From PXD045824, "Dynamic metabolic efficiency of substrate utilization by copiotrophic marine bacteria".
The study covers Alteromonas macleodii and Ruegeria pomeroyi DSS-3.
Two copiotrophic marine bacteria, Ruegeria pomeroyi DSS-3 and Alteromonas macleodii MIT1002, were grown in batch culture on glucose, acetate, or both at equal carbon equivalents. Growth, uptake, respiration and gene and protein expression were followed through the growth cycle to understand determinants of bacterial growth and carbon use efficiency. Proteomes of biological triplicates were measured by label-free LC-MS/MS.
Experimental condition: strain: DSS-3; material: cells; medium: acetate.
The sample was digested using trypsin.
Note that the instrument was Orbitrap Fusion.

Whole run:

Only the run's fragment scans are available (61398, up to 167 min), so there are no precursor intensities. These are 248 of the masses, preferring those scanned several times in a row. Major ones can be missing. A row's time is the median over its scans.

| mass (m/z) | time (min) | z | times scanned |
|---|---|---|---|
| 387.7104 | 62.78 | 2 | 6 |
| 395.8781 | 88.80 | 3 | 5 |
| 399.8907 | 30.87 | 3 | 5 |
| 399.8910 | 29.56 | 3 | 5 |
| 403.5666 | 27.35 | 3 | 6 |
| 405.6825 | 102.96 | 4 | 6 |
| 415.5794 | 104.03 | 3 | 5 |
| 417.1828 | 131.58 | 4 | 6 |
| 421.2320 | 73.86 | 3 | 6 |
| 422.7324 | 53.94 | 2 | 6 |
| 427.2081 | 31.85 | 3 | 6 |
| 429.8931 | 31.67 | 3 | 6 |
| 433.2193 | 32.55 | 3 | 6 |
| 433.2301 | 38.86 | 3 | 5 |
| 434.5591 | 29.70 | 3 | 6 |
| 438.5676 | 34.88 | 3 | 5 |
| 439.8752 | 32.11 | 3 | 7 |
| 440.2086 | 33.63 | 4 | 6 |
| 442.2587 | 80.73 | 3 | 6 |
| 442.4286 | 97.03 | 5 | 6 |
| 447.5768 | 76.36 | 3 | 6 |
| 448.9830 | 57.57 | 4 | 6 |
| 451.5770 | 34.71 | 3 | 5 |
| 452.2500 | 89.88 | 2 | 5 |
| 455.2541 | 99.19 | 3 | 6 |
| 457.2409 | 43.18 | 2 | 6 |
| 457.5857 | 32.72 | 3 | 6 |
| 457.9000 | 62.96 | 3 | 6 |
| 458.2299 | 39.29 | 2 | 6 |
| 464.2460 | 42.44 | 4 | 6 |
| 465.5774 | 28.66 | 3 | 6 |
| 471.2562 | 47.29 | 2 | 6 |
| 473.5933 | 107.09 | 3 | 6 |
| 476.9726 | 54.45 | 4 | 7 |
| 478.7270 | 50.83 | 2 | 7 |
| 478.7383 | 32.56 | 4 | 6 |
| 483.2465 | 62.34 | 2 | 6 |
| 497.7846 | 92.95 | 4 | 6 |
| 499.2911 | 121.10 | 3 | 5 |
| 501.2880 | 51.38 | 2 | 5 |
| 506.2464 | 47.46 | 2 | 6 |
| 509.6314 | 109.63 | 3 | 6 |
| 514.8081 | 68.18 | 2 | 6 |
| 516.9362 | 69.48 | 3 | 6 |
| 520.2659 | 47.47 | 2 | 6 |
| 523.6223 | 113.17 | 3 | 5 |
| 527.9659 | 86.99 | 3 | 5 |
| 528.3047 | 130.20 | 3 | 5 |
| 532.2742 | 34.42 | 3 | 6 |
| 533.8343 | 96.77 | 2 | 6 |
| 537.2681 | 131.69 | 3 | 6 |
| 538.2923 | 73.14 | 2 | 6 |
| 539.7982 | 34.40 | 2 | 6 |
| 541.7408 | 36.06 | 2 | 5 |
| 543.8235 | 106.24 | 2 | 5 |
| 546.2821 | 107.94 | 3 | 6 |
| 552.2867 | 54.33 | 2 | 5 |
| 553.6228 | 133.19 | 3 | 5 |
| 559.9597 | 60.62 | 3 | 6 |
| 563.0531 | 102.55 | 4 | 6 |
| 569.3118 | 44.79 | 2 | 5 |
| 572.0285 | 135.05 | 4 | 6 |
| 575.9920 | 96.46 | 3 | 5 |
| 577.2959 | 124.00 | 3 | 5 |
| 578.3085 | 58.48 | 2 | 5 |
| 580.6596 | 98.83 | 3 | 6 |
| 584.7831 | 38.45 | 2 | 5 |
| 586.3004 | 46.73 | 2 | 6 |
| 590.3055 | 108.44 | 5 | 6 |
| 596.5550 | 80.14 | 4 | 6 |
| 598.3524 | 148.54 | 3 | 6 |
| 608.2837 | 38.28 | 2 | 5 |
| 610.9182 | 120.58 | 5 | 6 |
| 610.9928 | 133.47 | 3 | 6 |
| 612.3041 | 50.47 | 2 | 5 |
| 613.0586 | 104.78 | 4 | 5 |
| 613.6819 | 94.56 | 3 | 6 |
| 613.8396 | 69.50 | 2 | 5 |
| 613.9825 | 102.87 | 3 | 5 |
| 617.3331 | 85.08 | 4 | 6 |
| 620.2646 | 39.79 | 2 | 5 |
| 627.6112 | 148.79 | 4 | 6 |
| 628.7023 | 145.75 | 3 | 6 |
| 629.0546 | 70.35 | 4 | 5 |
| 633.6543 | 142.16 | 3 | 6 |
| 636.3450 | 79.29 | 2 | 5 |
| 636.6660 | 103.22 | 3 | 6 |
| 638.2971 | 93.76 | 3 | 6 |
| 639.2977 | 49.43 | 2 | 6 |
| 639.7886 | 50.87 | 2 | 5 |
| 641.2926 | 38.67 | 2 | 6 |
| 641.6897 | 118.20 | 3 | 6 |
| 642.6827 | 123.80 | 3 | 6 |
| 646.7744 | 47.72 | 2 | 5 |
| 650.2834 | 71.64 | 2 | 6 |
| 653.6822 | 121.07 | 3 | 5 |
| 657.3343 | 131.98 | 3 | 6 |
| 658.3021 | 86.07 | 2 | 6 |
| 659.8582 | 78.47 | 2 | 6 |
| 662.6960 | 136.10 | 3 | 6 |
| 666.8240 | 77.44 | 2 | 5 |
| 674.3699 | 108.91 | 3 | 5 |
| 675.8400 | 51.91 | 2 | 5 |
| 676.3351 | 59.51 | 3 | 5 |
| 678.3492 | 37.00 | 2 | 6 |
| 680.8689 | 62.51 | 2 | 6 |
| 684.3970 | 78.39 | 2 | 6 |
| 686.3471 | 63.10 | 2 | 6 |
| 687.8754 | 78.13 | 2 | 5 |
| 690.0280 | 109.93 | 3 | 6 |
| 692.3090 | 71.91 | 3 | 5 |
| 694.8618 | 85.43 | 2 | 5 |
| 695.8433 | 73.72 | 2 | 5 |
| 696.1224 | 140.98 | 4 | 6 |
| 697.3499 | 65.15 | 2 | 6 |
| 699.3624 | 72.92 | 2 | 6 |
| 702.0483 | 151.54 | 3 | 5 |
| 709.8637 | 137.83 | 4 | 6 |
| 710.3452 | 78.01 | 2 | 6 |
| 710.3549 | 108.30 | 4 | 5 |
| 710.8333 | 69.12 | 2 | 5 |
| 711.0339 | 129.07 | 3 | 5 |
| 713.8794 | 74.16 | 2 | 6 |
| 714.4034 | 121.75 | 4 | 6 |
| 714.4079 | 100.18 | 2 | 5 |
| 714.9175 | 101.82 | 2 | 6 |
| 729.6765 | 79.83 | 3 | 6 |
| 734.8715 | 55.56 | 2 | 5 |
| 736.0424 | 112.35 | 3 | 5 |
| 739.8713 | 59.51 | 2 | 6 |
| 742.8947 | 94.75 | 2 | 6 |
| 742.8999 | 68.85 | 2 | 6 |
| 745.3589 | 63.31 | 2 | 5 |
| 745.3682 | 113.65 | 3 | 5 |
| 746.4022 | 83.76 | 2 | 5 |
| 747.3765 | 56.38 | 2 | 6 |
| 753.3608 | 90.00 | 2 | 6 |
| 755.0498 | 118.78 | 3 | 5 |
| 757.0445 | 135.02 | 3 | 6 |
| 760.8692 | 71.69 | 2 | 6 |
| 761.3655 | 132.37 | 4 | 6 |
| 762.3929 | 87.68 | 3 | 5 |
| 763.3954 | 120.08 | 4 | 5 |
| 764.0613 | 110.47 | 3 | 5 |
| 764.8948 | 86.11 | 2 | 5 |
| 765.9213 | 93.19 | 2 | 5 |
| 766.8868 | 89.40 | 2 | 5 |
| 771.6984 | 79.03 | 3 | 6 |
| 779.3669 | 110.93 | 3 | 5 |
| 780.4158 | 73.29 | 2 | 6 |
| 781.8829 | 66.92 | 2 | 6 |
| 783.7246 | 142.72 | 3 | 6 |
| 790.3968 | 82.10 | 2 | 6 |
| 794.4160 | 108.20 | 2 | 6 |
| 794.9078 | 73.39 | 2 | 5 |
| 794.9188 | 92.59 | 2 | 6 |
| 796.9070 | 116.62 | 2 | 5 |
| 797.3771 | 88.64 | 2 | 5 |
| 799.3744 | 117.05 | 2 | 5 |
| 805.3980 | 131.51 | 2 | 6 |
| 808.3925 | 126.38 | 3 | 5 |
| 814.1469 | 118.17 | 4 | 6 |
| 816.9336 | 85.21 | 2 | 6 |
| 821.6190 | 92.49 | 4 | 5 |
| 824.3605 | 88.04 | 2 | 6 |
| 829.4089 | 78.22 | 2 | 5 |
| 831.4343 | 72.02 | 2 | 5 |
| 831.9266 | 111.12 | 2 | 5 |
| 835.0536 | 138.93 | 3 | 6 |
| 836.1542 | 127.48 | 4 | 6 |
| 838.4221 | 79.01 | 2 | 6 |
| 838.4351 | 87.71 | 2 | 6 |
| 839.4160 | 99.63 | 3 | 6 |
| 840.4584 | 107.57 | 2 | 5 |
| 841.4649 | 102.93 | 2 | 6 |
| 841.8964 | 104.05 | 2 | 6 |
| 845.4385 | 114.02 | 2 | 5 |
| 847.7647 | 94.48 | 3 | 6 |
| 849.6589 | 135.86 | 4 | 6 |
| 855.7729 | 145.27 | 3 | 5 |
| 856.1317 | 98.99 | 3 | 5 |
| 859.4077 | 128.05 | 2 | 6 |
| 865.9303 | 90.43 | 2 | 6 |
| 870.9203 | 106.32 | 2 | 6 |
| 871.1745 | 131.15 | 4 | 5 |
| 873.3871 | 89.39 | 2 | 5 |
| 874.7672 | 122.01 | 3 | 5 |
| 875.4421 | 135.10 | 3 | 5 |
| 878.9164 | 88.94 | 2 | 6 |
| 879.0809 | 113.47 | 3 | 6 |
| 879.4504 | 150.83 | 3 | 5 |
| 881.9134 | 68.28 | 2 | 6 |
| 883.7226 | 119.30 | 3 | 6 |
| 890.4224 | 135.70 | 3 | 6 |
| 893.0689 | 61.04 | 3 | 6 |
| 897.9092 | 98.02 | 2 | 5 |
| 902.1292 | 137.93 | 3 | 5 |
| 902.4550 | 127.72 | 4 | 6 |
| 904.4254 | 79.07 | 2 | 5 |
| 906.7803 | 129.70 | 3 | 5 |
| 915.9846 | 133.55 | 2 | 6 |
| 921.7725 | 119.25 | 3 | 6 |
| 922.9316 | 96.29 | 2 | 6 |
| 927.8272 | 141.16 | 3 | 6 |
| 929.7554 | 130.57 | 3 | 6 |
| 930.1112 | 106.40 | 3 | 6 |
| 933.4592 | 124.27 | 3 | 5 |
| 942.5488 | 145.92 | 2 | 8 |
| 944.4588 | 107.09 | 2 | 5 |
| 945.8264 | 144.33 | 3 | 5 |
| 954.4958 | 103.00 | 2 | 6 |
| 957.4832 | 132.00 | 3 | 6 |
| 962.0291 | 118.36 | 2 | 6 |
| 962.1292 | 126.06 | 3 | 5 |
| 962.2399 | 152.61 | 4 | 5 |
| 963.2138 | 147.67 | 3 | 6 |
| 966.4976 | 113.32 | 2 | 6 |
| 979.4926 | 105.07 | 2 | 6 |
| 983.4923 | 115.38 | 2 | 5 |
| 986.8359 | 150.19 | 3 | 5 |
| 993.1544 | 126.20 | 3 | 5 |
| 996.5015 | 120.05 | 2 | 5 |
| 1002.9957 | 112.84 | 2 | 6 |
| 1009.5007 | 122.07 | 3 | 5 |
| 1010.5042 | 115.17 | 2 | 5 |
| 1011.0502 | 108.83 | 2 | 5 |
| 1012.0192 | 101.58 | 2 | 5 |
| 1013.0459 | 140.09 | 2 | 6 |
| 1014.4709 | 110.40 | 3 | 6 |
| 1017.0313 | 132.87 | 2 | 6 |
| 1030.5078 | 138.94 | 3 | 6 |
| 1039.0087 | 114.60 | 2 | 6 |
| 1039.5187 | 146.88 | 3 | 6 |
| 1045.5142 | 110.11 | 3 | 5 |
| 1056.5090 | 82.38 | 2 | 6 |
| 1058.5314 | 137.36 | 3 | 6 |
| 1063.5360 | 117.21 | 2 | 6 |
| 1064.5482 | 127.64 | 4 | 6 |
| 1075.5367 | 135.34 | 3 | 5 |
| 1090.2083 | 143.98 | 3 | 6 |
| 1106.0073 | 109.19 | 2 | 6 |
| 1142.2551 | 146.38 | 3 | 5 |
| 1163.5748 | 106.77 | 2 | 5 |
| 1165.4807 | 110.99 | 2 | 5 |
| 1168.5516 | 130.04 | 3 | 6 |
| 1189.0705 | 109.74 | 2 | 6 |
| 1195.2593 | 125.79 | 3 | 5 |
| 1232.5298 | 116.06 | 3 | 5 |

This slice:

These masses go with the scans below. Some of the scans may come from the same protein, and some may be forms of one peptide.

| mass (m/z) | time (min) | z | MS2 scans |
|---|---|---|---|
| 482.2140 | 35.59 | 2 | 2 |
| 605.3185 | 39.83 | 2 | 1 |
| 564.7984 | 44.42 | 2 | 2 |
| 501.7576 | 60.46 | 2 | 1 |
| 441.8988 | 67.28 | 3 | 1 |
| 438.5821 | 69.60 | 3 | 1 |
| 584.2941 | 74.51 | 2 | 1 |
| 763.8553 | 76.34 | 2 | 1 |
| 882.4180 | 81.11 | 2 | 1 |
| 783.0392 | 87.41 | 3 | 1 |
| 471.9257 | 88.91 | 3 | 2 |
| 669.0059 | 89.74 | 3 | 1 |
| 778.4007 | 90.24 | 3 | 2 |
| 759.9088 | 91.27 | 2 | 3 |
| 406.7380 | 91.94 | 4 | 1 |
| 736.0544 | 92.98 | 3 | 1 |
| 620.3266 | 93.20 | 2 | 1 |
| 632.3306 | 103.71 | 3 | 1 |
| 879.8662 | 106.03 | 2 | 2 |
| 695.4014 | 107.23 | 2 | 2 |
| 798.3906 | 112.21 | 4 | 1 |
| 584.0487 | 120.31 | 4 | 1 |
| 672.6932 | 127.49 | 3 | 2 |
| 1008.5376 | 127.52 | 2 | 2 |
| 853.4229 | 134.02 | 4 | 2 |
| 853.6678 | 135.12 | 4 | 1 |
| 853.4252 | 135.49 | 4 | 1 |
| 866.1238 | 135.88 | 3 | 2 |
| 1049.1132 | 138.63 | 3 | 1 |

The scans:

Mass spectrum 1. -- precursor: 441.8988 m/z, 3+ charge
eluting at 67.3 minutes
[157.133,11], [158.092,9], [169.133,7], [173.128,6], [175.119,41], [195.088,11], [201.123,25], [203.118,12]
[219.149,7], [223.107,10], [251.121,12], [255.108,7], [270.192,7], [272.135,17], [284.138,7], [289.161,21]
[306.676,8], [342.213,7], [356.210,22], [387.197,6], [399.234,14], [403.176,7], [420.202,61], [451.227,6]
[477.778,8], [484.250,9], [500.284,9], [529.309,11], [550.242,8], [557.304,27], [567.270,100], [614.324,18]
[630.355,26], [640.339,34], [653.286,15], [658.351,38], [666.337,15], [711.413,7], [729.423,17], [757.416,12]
Fragment ions: y1 175.12, y2 289.16, y3 420.20, y4 567.27, y4++ 284.14, y5 666.34, b2 270.19, b3 399.23, b4 500.28, b5 557.30, b6 658.35, b7 757.42, y1-NH3 158.09, y2-NH3 272.14, y3-NH3 403.18, y4-NH3 550.24, b6-H2O 640.34, a5 529.31, a6 630.36, a7 729.42, internal TV-CO 173.13, internal TV 201.12
Putative IDs:
- RLETGTVFMNR, 0.99

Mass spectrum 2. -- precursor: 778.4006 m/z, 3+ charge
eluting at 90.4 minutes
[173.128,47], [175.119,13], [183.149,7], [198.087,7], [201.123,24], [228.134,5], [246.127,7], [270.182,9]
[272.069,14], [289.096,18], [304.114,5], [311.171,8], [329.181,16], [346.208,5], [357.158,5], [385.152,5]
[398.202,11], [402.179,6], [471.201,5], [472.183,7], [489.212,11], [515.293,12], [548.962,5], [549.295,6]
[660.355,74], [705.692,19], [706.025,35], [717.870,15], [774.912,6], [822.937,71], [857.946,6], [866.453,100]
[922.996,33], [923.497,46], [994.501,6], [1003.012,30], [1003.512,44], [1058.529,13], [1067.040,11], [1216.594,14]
Fragment ions: y1 175.12, y5 515.29, y12++ 660.36, y13++ 717.87, y15++ 822.94, y16++ 866.45, y17++ 923.00, y18++ 1003.01, y19++ 1067.04, b2 201.12, b3 329.18, b4 489.21, y16-NH3++ 857.95, y18-NH3++ 994.50, y19-NH3++ 1058.53, b3-H2O 311.17, b4-H2O 471.20, b4-NH3 472.18, a2 173.13, internal VQ 228.13, internal QC(+57.02) 289.10, internal QC(+57.02)I 402.18, y17++ iso1 923.50, y18++ iso1 1003.51
Putative IDs:
- TVQC(+57.02)ISPIDGSVYLERPAATR, 0.90

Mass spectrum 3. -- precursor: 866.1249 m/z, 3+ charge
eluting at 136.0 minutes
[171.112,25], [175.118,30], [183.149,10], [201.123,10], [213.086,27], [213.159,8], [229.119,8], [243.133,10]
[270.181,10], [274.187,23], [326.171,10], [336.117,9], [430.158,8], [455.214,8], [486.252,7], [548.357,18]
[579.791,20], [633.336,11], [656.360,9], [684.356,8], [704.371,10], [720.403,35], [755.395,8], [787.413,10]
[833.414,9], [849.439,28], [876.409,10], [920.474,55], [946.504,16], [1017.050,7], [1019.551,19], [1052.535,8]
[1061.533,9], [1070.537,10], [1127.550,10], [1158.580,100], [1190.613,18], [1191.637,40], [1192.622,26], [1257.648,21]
Fragment ions: y6 633.34, y7 704.37, y8 833.41, y9 946.50, y10 1061.53, y11 1158.58, y11++ 579.79, y12 1257.65, b2 171.11, b3 270.18, b5 486.25, b7 656.36, b12 1127.55, y2-NH3 201.12, internal PDL 326.17, internal PDLE 455.21
Putative IDs:
- GIVSEVAGDADILVVPDLEAGNMIAK, 0.90

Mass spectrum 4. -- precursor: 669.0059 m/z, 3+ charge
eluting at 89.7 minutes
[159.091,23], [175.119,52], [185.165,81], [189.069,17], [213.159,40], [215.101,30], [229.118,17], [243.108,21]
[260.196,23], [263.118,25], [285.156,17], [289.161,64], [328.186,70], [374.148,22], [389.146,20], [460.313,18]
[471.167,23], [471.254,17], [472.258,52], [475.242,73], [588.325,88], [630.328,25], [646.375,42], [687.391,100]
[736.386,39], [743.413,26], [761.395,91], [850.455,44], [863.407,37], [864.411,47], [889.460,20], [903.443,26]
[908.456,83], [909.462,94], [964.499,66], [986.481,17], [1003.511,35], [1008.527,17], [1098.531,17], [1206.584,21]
Fragment ions: y2 260.20, y4 460.31, y6 646.38, y7 761.40, y8 889.46, y9 1003.51, b5 630.33, b6 743.41, b7 903.44, y9-NH3 986.48, b9-H2O 1098.53, b15-H2O++ 864.41, internal C(+57.02)VN 374.15, internal LDC(+57.02) 389.15
Putative IDs:
- LKLDC(+57.02)LC(+57.02)VNQDGETVIK, 0.99

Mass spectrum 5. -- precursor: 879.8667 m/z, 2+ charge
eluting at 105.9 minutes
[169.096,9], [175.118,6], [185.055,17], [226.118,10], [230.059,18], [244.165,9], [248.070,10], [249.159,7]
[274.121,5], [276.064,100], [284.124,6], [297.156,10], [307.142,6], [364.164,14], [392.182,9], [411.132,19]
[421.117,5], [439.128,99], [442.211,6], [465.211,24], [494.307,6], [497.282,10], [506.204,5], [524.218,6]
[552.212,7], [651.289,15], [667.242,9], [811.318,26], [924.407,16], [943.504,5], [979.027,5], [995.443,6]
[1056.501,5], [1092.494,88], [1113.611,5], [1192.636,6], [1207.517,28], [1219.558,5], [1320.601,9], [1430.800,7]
Fragment ions: y2 307.14, y3 364.16, y4 465.21, y5 651.29, y6 811.32, y7 924.41, y8 995.44, y9 1092.49, y10 1207.52, y11 1320.60, b2 276.06, b3 439.13, b4 552.21, b5 667.24, b3-H2O 421.12, a2 248.07, a3 411.13, a4 524.22, internal PA 169.10, internal LC(+57.02) 274.12, internal DPA 284.12, internal DYL 392.18, internal PALC(+57.02) 442.21
Putative IDs:
- C(+57.02)DYLDPALC(+57.02)WTGC(+57.02)K, 0.99

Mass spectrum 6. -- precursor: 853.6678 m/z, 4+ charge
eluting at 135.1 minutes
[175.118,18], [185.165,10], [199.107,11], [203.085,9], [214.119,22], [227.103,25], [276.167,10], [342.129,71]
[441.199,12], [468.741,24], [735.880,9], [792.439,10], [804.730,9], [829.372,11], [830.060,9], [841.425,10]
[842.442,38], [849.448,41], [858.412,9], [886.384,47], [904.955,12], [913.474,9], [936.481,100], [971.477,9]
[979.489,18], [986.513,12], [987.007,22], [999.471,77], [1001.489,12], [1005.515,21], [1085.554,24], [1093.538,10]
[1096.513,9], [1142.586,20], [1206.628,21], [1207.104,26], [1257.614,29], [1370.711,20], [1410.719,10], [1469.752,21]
Fragment ions: y1 175.12, y9 1005.52, y10 1142.59, y11 1257.61, y12 1370.71, y13 1469.75, y15++ 849.45, y16++ 913.47, y17++ 987.01, y21++ 1207.10, b2 203.09, b8 829.37, b9 886.38, b10 999.47, b11 1096.51, y16-NH3++ 904.96, y19-NH3++ 1085.55, a10 971.48, internal PE-CO 199.11, internal PE 227.10, internal PED 342.13, internal PEDV 441.20
Putative IDs:
- MAEAFHAAGIPEDVFQN(+0.98)IVLDHDTTAELISR, 0.75
- none of these, 0.25

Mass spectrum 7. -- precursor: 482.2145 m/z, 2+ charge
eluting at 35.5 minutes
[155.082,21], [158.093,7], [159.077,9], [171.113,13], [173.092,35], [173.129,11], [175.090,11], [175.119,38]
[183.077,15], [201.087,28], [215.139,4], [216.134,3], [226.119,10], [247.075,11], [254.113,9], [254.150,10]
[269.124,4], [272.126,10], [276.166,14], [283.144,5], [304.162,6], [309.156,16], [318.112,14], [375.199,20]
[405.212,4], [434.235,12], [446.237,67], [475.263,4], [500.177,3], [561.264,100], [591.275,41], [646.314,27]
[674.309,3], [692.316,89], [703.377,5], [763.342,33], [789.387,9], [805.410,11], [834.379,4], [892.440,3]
Fragment ions: y1 175.12, y2 304.16, y3 375.20, y4 446.24, y5 561.26, y7 763.34, y8 834.38, b2 201.09, b3 272.13, y1-NH3 158.09, b2-H2O 183.08, b3-H2O 254.11, b5-H2O 500.18, a2 173.09, internal MD 247.08, internal AMD 318.11
Putative IDs:
- EAAMDAAER, 0.99

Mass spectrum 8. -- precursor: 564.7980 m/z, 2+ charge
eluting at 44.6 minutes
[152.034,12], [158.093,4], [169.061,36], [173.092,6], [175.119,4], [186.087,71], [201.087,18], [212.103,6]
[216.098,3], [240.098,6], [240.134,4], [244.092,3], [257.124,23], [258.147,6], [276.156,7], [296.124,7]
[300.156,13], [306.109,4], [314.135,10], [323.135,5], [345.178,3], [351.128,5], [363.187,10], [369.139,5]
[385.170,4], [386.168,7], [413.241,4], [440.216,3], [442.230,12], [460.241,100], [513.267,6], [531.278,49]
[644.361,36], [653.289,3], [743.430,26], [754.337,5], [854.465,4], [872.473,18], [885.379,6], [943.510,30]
Fragment ions: y2 276.16, y3 363.19, y4 460.24, y5 531.28, y6 644.36, y7 743.43, y8 872.47, y9 943.51, b2 186.09, b3 257.12, b4 386.17, y2-H2O 258.15, y3-H2O 345.18, y4-H2O 442.23, y5-H2O 513.27, y8-H2O 854.47, b2-NH3 169.06, b3-NH3 240.10, b4-NH3 369.14, a2 158.09, internal AE-CO 173.09, internal AE 201.09, internal PSE-H2O 296.12, internal AEV 300.16, internal PSE 314.14, internal APSE 385.17, internal AEVI 413.24
Putative IDs:
- GQAEVIAPSEK, 0.99

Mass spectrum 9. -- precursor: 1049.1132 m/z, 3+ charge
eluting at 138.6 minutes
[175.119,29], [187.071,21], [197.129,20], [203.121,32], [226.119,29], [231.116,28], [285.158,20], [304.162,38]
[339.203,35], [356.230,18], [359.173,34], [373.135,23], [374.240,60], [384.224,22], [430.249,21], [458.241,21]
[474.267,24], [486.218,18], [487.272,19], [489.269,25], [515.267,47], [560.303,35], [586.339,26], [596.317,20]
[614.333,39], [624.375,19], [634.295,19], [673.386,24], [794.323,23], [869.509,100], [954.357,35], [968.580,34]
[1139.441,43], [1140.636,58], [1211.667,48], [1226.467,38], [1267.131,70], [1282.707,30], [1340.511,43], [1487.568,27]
Fragment ions: y1 175.12, y2 304.16, y4 474.27, y5 634.30, y6 794.32, y7 954.36, y9 1139.44, y10 1226.47, y11 1340.51, y12 1487.57, b2 187.07, b4 373.14, b5 486.22
Putative IDs:
- ADADLDAAVDTLIDGAMFNSGQC(+57.02)C(+57.02)C(+57.02)GIER, 0.55
- ADADLDAAVETLVDGAMFNSGQC(+57.02)C(+57.02)C(+57.02)GIER, 0.30
More than one peptide fits the precursor and some of the fragments.

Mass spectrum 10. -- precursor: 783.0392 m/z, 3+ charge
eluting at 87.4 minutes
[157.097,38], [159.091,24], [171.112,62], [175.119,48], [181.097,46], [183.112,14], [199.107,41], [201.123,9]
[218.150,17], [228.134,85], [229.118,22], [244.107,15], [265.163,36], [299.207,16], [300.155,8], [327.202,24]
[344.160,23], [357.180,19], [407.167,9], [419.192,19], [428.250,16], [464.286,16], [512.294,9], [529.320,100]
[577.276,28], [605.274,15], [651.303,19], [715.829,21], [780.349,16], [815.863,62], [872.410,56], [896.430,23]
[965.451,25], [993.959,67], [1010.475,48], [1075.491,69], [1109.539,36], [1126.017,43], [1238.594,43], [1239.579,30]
Fragment ions: nothing assigned
Putative IDs: no peptide assigned

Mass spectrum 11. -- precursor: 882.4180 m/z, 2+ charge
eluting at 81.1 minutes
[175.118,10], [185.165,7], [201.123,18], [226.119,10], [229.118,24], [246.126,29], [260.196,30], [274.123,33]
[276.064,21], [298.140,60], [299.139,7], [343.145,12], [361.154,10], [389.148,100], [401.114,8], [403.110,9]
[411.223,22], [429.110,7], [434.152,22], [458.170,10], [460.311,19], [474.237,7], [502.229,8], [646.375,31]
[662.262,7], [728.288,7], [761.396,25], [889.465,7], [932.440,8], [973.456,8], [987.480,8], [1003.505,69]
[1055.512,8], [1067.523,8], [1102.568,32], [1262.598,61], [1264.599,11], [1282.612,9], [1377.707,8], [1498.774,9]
Relative to scan 4, this peptide measures about 241.17 Da lighter. Shared peaks include that scan's y2, y4, y6, y7, y8 and y9. Shifted by that mass: that scan's b5 to 389.15 (b3 here), b6 to 502.23 (b4 here), b7 to 662.26 (b5 here).
Fragment ions: y2 260.20, y4 460.31, y6 646.38, y7 761.40, y8 889.47, y9 1003.51, y10 1102.57, y11 1262.60, b2 229.12, b3 389.15, b4 502.23, b5 662.26, a2 201.12, a3 361.15, a4 474.24, internal C(+57.02)L-CO 246.13, internal C(+57.02)L 274.12, internal DC(+57.02) 276.06, internal C(+57.02)LC(+57.02) 434.15
Putative IDs:
- LDC(+57.02)LC(+57.02)VNQDGETVIK, 0.99

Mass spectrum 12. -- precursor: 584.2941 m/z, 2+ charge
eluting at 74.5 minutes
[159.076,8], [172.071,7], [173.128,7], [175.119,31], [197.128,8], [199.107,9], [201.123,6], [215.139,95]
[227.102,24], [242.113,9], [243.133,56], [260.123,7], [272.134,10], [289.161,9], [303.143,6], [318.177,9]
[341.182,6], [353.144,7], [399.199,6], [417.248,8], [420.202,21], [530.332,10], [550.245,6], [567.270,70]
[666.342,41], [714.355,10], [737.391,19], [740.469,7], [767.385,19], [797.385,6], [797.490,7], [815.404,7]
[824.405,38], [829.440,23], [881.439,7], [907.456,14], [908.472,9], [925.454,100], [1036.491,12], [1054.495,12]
Against scan 1, the neutral mass is about 156.10 Da lighter. The peaks in common include scan 1's y1, y2, y3, y4 and y5. Moved by the same mass: that scan's b3 to 243.13 (b2 here).
Fragment ions: y1 175.12, y2 289.16, y3 420.20, y4 567.27, y5 666.34, y6 767.39, y7 824.41, y8 925.45, y9 1054.50, b2 243.13, y2-NH3 272.13, y4-NH3 550.25, y9-H2O 1036.49, a2 215.14, internal TG 159.08, internal TV-CO 173.13, internal TV 201.12, internal TGT-H2O 242.11, internal TGT 260.12
Putative IDs:
- LETGTVFMNR, 0.99

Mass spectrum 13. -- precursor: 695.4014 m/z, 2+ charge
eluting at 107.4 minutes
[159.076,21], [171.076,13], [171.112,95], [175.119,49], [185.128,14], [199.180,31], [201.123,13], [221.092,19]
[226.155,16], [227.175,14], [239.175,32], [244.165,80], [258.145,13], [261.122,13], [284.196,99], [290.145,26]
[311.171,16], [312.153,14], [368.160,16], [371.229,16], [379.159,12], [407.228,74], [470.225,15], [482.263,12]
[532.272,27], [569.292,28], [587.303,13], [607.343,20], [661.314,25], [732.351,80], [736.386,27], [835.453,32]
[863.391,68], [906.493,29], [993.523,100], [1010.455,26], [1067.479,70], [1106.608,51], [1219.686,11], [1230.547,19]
Fragment ions: y2 244.17, y3 407.23, y5 607.34, y6 736.39, y7 835.45, y8 906.49, y9 993.52, y10 1106.61, y11 1219.69, b2 171.11, b3 284.20, y2-H2O 226.16, internal AI 185.13, internal IL-CO 199.18, internal LS 201.12, internal IL 227.18, internal SAV 258.15, internal YP 261.12, internal LSAV 371.23
Putative IDs:
- VAILSAVETVYPK, 0.99
Further peaks fit a co-eluting peptide: SAYGFMAELEDR, 2+, precursor 694.81. Ions: b2 159.08, y1 175.12, y2 290.15, b4 379.16, y4 532.27, y5 661.31, y6 732.35, y7 863.39, y8 1010.46, y9 1067.48, y10 1230.55

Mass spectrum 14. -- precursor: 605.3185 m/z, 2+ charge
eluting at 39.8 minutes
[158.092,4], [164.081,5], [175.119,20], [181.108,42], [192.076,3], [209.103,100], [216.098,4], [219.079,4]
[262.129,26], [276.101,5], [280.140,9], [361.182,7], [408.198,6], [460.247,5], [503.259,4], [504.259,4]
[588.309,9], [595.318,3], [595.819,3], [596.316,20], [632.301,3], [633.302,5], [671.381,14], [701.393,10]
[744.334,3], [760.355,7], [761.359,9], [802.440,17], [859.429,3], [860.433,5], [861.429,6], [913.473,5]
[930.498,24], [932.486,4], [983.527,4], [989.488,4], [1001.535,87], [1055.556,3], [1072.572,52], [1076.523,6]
Fragment ions: y1 175.12, y3 361.18, y4 460.25, y5 588.31, y6 701.39, y7 802.44, y8 930.50, y9 1001.54, y10 1072.57, b2 209.10, b3 280.14, b4 408.20, y1-NH3 158.09, y8-NH3 913.47, y9-H2O 983.53, b3-H2O 262.13, a2 181.11, prec-H2O++ 596.32
Putative IDs:
- HAAQTLQVGER, 0.99

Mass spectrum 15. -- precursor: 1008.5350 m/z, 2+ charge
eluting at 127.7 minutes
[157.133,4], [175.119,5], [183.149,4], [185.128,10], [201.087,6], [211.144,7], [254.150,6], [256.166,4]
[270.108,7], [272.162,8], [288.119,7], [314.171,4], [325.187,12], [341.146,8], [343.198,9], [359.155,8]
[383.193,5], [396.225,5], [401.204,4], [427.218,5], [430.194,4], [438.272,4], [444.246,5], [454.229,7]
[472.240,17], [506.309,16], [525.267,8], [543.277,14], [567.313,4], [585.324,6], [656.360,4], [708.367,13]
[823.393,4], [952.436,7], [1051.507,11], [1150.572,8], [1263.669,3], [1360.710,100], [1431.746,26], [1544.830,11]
Fragment ions: y1 175.12, y4 506.31, y6 708.37, y7 823.39, y8 952.44, y9 1051.51, y10 1150.57, y12 1360.71, y13 1431.75, y14 1544.83, b2 185.13, b3 314.17, b4 401.20, b5 472.24, b6 585.32, b7 656.36, b4-H2O 383.19, b5-H2O 454.23, b6-H2O 567.31, a2 157.13, a5 444.25, internal PL-CO 183.15, internal AE 201.09, internal PL 211.14, internal SAL-H2O 254.15, internal ALA 256.17, internal AES-H2O 270.11, internal SAL 272.16, internal AES 288.12, internal SALA 343.20, internal AESA 359.16
Putative IDs:
- IAESALAPLVVEDSDAFLR, 0.99

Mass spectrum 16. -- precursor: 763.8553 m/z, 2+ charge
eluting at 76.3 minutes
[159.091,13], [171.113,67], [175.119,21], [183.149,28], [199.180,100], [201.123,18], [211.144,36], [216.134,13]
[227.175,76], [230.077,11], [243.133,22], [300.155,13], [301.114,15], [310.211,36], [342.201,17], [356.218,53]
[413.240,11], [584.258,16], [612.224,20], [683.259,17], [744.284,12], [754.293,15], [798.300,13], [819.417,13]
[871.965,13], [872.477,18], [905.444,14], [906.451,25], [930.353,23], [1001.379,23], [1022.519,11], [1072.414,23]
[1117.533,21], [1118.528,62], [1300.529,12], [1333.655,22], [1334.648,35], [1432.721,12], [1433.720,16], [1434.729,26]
Fragment ions: nothing assigned
Putative IDs: none found

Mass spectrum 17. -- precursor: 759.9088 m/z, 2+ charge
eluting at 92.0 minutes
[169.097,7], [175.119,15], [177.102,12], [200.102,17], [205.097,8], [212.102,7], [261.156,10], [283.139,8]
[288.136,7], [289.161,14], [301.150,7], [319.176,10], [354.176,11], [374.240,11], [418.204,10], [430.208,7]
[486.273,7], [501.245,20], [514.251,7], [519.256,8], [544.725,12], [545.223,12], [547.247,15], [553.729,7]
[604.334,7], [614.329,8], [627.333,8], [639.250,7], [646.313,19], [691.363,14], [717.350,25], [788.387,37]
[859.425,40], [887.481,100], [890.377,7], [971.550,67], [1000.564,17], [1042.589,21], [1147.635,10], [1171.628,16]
Fragment ions: y3 261.16, y4 374.24, y6 604.33, y7 691.36, y9 887.48, y10 1000.56, y11 1147.64, b6 519.26, b5-H2O 354.18, b6-H2O 501.25, b7-H2O 614.33, internal AAG 200.10, internal AAGT 301.15, internal PVSTE 514.25, internal PVSTEL 627.33
Putative IDs:
- AAAGTFIPVSTELGGK, 0.90

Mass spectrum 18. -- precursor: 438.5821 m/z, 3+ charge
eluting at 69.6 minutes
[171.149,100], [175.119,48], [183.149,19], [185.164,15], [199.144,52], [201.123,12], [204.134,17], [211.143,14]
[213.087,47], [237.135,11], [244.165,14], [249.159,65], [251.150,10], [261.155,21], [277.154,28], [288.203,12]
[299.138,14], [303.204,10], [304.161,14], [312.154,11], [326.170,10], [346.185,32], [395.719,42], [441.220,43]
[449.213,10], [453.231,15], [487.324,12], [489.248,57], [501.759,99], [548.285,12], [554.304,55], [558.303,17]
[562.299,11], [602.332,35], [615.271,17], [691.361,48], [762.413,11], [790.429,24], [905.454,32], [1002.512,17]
Fragment ions: y1 175.12, y2 304.16, y3 441.22, y4 554.30, y5 691.36, y5++ 346.19, y6 790.43, y6++ 395.72, y7 905.45, y7++ 453.23, y8 1002.51, y8++ 501.76, y9++ 558.30, b2 199.14, a2 171.15, internal LP-CO 183.15, internal LP 211.14, internal PD 213.09, internal VH 237.14, internal HL 251.15, internal PDV 312.15, internal LPD 326.17, internal PDVH 449.21, internal PDVHL 562.30
Putative IDs:
- VVLPDVHLHER, 0.99

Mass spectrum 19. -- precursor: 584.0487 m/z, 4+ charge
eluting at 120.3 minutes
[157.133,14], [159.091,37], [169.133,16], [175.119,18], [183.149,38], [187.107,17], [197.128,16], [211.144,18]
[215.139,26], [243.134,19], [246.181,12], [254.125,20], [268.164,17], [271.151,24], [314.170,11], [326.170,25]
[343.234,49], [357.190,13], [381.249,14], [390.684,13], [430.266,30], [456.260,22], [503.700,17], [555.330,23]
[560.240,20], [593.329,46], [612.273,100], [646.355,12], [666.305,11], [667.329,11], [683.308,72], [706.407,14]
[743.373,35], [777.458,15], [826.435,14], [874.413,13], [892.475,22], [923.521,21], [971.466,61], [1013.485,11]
Fragment ions: nothing assigned
Putative IDs: not identified
Seems to contain ions of: VGLWVVQPMYQGTFK, 3+, precursor 584.98. Ions: b4 456.26, b5 555.33, y6 743.37, y7 874.41, y8 971.47

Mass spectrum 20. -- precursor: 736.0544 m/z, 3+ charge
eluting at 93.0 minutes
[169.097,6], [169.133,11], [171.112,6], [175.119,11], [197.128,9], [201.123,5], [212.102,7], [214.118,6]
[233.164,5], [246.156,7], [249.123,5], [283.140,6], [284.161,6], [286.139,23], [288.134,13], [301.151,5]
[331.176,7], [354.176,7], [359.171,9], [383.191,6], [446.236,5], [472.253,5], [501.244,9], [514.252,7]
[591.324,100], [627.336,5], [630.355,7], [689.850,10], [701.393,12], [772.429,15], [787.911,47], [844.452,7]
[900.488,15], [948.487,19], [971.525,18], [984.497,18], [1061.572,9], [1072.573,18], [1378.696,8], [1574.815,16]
Compared with scan 17, this peptide measures about 687.34 Da heavier. Moved by the same mass: that scan's y3 to 948.49 (y9 here), y4 to 1061.57 (y10 here), y7 to 1378.70 (y13 here), y9 to 1574.82 (y15 here).
Fragment ions: y1 175.12, y5 591.32, y8++ 446.24, y9 948.49, y10 1061.57, y13 1378.70, y13++ 689.85, y15 1574.82, y15++ 787.91, y16++ 844.45, b3 214.12, b5-H2O 354.18, b6-H2O 501.24, internal PV-CO 169.13, internal LG 171.11, internal PV 197.13, internal TF 249.12, internal PVS 284.16, internal GKD 301.15, internal PVSTE 514.25, internal PVSTEL 627.34
Putative IDs:
- AAAGTFIPVSTELGGKDPGYVR, 0.90

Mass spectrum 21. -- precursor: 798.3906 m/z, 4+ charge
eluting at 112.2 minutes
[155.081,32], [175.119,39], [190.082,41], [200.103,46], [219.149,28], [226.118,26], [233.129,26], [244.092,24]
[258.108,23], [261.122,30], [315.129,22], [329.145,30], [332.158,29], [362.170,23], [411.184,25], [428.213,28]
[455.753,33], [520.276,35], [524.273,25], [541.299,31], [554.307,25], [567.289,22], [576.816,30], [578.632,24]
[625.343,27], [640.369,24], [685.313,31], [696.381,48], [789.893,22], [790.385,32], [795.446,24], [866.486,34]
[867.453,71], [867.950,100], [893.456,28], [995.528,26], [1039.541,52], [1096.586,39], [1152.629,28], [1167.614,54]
Fragment ions: nothing assigned
Putative IDs: no confident match
Seems to contain ions of: QAEVIVAQAELIAANG, 2+, precursor 798.93. Ions: y2 190.08, b2 200.10, y3 261.12, b3 329.15, y4 332.16, b4 428.21, b5 541.30, b6 640.37, b10 1039.54, b11 1152.63

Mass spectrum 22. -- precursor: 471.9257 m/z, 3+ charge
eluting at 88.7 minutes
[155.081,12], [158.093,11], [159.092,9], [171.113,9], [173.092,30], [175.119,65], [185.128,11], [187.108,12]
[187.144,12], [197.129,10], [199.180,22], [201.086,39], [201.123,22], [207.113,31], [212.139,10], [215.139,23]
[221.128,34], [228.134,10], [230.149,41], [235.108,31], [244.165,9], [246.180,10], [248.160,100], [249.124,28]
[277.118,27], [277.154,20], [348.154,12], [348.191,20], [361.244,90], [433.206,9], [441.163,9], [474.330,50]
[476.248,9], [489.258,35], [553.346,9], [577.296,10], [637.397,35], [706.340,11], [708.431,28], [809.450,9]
Fragment ions: nothing assigned
Putative IDs: no reliable match

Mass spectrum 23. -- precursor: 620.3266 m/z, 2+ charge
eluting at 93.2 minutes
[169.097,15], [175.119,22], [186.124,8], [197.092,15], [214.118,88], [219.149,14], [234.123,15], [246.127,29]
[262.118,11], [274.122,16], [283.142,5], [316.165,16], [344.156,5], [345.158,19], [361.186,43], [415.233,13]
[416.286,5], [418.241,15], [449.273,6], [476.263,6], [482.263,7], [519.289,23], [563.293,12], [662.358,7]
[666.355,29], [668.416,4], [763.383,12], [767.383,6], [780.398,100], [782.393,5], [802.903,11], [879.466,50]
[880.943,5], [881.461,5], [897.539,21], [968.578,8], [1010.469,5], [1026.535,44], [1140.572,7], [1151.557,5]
Fragment ions: y1 175.12, y4 418.24, y5 519.29, y6 666.36, y7 780.40, y8 879.47, y9 1026.54, y10 1140.57, b2 214.12, b3 361.19, b2-NH3 197.09, b3-NH3 344.16, a2 186.12, internal NF-CO 234.12, internal NF 262.12
Putative IDs:
- VNFVNFTGSVR, 0.99

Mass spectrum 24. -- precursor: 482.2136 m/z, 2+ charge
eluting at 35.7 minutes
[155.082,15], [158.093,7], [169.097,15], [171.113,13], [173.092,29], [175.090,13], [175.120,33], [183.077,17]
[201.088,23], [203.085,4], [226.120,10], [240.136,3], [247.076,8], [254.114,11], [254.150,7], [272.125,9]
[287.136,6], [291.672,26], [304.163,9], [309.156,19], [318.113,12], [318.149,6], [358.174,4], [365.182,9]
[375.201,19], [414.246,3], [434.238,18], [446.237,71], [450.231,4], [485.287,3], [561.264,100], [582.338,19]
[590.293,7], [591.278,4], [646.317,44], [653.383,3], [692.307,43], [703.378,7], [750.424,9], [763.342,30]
Same precursor as scan 7 and at about the same time. The peaks in common include that scan's b2, b3, y1, y2, y3, y4, y5 and y7.
Fragment ions: y1 175.12, y2 304.16, y3 375.20, y4 446.24, y5 561.26, y6 692.31, y7 763.34, b2 201.09, b3 272.13, y1-NH3 158.09, y2-NH3 287.14, y3-NH3 358.17, b2-H2O 183.08, b3-H2O 254.11, a2 173.09, internal AM-CO 175.09, internal AM 203.09, internal MD 247.08, internal AMD 318.11
Putative IDs:
- EAAMDAAER, 0.99

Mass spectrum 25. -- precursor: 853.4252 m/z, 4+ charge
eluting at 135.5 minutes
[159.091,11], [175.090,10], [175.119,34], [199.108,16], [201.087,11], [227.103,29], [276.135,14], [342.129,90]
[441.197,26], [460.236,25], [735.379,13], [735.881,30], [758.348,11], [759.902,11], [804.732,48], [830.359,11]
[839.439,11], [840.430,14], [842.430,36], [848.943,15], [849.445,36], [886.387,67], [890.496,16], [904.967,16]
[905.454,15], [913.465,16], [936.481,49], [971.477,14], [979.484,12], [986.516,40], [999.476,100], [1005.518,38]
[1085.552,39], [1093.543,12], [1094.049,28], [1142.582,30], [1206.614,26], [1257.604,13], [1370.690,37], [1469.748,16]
Fragment ions: y1 175.12, y8 890.50, y9 1005.52, y10 1142.58, y11 1257.60, y12 1370.69, y13 1469.75, y13++ 735.38, y15++ 848.94, y17++ 986.52, y19++ 1093.54, y21++ 1206.61, y21+++ 804.73, y22+++ 842.43, b9 886.39, b10 999.48, b18++ 971.48, y15-NH3++ 840.43, a2 175.09, internal PE-CO 199.11, internal AE 201.09, internal PE 227.10, internal FQ 276.14, internal PED 342.13, internal PEDV 441.20, y19++ iso1 1094.05
Putative IDs:
- MAEAFHAAGIPEDVFQNIVLDHDTTAELISR, 0.90

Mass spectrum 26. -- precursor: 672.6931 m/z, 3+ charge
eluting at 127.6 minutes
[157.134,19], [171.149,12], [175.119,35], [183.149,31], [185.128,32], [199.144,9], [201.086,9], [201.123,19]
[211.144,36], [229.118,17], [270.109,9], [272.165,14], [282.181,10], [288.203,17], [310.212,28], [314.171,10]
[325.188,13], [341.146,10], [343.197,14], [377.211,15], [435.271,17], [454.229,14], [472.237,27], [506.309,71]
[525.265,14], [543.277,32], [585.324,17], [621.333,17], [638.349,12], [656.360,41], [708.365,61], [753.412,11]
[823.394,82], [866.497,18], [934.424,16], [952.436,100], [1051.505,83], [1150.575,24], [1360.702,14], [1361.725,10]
Same neutral mass as scan 15, in a different charge state and at about the same time. Recurring here: that scan's y1, y4, y6, y7, y8, y9, y10 and y12.
Fragment ions: y1 175.12, y2 288.20, y3 435.27, y4 506.31, y5 621.33, y6 708.37, y7 823.39, y8 952.44, y9 1051.51, y10 1150.58, y12 1360.70, b2 185.13, b3 314.17, b5 472.24, b6 585.32, b7 656.36, b8 753.41, b9 866.50, y8-H2O 934.42, b5-H2O 454.23, b7-H2O 638.35, a2 157.13, internal VV-CO 171.15, internal PL-CO 183.15, internal VV 199.14, internal AE 201.09, internal VE-CO 201.12, internal PL 211.14, internal VE 229.12, internal LAP 282.18, internal PLV 310.21, internal SALA 343.20
Putative IDs:
- IAESALAPLVVEDSDAFLR, 0.99

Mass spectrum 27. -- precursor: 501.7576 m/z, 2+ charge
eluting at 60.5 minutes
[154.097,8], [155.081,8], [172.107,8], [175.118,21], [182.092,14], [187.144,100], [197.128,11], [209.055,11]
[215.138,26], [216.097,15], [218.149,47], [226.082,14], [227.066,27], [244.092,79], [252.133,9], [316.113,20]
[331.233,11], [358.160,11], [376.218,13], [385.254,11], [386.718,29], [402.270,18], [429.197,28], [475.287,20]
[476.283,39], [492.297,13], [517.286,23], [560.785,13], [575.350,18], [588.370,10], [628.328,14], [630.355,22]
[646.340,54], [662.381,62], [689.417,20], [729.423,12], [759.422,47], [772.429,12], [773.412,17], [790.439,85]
Fragment ions: y2 218.15, y3 331.23, y4 402.27, y6 646.34, y7 759.42, b2 244.09, y6-H2O 628.33, b2-H2O 226.08, b2-NH3 227.07, a2 216.10, internal EDA 316.11, internal IED 358.16, internal IEDA 429.20
Putative IDs:
- DQIEDAIAK, 0.99
Further peaks fit a co-eluting peptide: QAITIVGTAK, 2+, precursor 501.30. Ions: y4 376.22, y5 475.29, y6 588.37, y7 689.42

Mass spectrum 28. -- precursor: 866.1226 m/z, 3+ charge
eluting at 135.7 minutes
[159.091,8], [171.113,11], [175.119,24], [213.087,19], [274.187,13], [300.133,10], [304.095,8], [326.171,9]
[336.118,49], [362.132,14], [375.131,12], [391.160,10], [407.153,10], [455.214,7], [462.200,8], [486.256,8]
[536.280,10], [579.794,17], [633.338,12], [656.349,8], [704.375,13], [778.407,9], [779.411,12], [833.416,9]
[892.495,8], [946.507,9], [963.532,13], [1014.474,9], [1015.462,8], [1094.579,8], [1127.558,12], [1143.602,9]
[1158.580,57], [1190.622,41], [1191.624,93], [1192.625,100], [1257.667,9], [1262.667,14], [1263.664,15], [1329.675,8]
The same precursor as scan 3 and at about the same time. Shared peaks include that scan's b5, b12, y6, y7, y8, y9, y11 and y11++.
Fragment ions: y6 633.34, y7 704.38, y8 833.42, y9 946.51, y11 1158.58, y11++ 579.79, b2 171.11, b5 486.26, b11 1014.47, b12 1127.56, internal PDL 326.17, internal PDLE 455.21
Putative IDs:
- GIVSEVAGDADILVVPDLEAGNMIAK, 0.90

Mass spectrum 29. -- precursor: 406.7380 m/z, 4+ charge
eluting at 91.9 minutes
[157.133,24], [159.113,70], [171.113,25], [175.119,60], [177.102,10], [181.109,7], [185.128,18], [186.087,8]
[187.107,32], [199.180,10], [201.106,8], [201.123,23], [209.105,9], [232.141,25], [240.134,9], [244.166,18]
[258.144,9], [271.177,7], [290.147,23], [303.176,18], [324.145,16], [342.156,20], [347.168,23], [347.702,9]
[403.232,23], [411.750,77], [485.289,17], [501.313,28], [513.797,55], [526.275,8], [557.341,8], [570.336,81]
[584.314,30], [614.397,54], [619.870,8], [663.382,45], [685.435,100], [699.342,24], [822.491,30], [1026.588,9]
Fragment ions: y2 244.17, y4 501.31, y5 614.40, y6 685.44, y7 822.49, y7++ 411.75, y8++ 485.29, y9 1026.59, y9++ 513.80, y10++ 570.34, y11++ 619.87, y12++ 663.38, b3 186.09, y7-NH3++ 403.23, internal AL-CO 157.13, internal SV-CO 159.11, internal GL 171.11, internal HA-CO 181.11, internal AL 185.13, internal SV 187.11, internal LS 201.12, internal HA 209.11, internal GLS-H2O 240.13, internal GLS 258.14, internal GFH 342.16
Putative IDs:
- GAGLSVLGFHALTRPK, 0.99

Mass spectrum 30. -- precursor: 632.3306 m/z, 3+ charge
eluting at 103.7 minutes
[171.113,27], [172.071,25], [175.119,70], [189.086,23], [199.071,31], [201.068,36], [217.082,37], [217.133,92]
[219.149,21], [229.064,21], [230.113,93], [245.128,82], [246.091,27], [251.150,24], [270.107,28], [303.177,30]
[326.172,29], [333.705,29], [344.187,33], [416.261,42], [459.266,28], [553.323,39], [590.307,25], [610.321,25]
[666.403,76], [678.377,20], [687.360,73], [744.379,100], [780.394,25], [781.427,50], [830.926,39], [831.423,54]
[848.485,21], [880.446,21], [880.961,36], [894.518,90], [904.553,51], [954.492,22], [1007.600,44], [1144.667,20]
Fragment ions: y1 175.12, y4 459.27, y5 590.31, y6 687.36, y6++ 344.19, y7 744.38, b2 171.11, b6 610.32, internal PLD 326.17
Putative IDs:
- LGNPLDPETTIGPMANVR, 0.90
Further peaks fit a co-eluting peptide: MNGDTPFVTDEGNHILDLHLQR, 4+, precursor 631.31. Ions: b2 246.09, y2 303.18, y3 416.26, y4 553.32, y5 666.40, y6 781.43, y7 894.52, y8 1007.60

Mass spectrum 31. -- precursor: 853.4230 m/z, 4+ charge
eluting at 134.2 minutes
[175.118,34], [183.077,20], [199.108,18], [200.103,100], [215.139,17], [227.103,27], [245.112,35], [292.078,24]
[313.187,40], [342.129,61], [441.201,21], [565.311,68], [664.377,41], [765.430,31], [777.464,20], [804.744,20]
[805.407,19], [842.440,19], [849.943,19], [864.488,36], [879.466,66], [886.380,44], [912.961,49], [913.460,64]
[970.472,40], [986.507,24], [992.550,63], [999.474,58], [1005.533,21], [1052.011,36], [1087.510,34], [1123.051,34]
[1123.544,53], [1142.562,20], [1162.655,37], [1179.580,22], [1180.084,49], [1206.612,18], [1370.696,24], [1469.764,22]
Same precursor as scan 25. Shared peaks include scan 25's y9, y10, y12, y13, y17++, y21++, y21+++ and y22+++.
Fragment ions: y1 175.12, y9 1005.53, y10 1142.56, y12 1370.70, y13 1469.76, y16++ 912.96, y17++ 986.51, y21++ 1206.61, y21+++ 804.74, y22+++ 842.44, b9 886.38, b10 999.47, internal AAG 200.10, internal AAGI 313.19, internal PED 342.13, internal PEDV 441.20, y16++ iso1 913.46
Putative IDs:
- MAEAFHAAGIPEDVFQNIVLDHDTTAELISR, 0.90

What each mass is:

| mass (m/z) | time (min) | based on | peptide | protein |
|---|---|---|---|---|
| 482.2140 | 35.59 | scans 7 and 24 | EAAMDAAER | Aldehyde dehydrogenase, putative (Q5LQ87) |
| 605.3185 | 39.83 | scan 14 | HAAQTLQVGER | Aldehyde dehydrogenase, putative (Q5LQ87) |
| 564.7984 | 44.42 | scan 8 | GQAEVIAPSEK | MaoC family protein/phosphate acetyl/butaryl transferase (Q5LWR7) |
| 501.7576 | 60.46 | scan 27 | DQIEDAIAK | Aldehyde dehydrogenase, putative (Q5LQ87) |
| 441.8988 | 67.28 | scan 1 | RLETGTVFMNR | Aldehyde dehydrogenase, putative (Q5LQ87) |
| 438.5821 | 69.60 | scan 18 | VVLPDVHLHER | MaoC family protein/phosphate acetyl/butaryl transferase (Q5LWR7) |
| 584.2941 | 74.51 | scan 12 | LETGTVFMNR | Aldehyde dehydrogenase, putative (Q5LQ87) |
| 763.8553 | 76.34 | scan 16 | no label | - |
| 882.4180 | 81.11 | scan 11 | LDC(+57.02)LC(+57.02)VNQDGETVIK | MaoC family protein/phosphate acetyl/butaryl transferase (Q5LWR7) |
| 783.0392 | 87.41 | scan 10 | no label | - |
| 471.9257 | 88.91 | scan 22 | no label | - |
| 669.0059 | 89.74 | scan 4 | LKLDC(+57.02)LC(+57.02)VNQDGETVIK | MaoC family protein/phosphate acetyl/butaryl transferase (Q5LWR7) |
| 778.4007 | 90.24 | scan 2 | TVQC(+57.02)ISPIDGSVYLERPAATR | Aldehyde dehydrogenase, putative (Q5LQ87) |
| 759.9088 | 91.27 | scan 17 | AAAGTFIPVSTELGGK | Aldehyde dehydrogenase, putative (Q5LQ87) |
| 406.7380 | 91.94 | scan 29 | GAGLSVLGFHALTRPK | Aldehyde dehydrogenase, putative (Q5LQ87) |
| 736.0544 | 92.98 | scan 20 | AAAGTFIPVSTELGGKDPGYVR | Aldehyde dehydrogenase, putative (Q5LQ87) |
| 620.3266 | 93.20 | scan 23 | VNFVNFTGSVR | Aldehyde dehydrogenase, putative (Q5LQ87) |
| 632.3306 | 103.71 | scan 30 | LGNPLDPETTIGPMANVR | Aldehyde dehydrogenase, putative (Q5LQ87) |
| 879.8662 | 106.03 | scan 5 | C(+57.02)DYLDPALC(+57.02)WTGC(+57.02)K | Aldehyde dehydrogenase, putative (Q5LQ87) |
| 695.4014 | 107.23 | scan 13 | VAILSAVETVYPK | MaoC family protein/phosphate acetyl/butaryl transferase (Q5LWR7) |
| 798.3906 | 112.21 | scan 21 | no label | - |
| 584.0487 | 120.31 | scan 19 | no label | - |
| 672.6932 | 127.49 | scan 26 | IAESALAPLVVEDSDAFLR | Aldehyde dehydrogenase, putative (Q5LQ87) |
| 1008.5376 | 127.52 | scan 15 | IAESALAPLVVEDSDAFLR | Aldehyde dehydrogenase, putative (Q5LQ87) |
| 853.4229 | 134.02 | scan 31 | MAEAFHAAGIPEDVFQNIVLDHDTTAELISR | Aldehyde dehydrogenase, putative (Q5LQ87) |
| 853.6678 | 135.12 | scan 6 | MAEAFHAAGIPEDVFQN(+0.98)IVLDHDTTAELISR (uncertain) | Aldehyde dehydrogenase, putative (Q5LQ87), if the peptide is right |
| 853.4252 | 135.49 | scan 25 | MAEAFHAAGIPEDVFQNIVLDHDTTAELISR | Aldehyde dehydrogenase, putative (Q5LQ87) |
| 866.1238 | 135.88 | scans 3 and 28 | GIVSEVAGDADILVVPDLEAGNMIAK | MaoC family protein/phosphate acetyl/butaryl transferase (Q5LWR7) |
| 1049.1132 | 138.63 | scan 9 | ADADLDAAVDTLIDGAMFNSGQC(+57.02)C(+57.02)C(+57.02)GIER (uncertain) | Aldehyde dehydrogenase, putative (Q5LQ87), if the peptide is right |

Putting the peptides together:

- Scans 1, 2, 5, 7, 12, 14, 15, 17, 20, 23, 24, 25, 26, 27, 29, 30 and 31: 14 peptides of Aldehyde dehydrogenase, putative (SPO2608, Q5LQ87). These scans cover residues 4-33, 98-116, 157-198, 201-211, 219-240, 293-310, 317-325, 407-431 and 436-451 of its 458 residues. Scans 6 and 9 may belong here too.
- Scans 3, 4, 8, 11, 13, 18 and 28: 6 peptides of MaoC family protein/phosphate acetyl/butaryl transferase (SPO0115, Q5LWR7). These scans cover residues 116-143, 149-159, 332-344 and 387-412 of its 464 residues.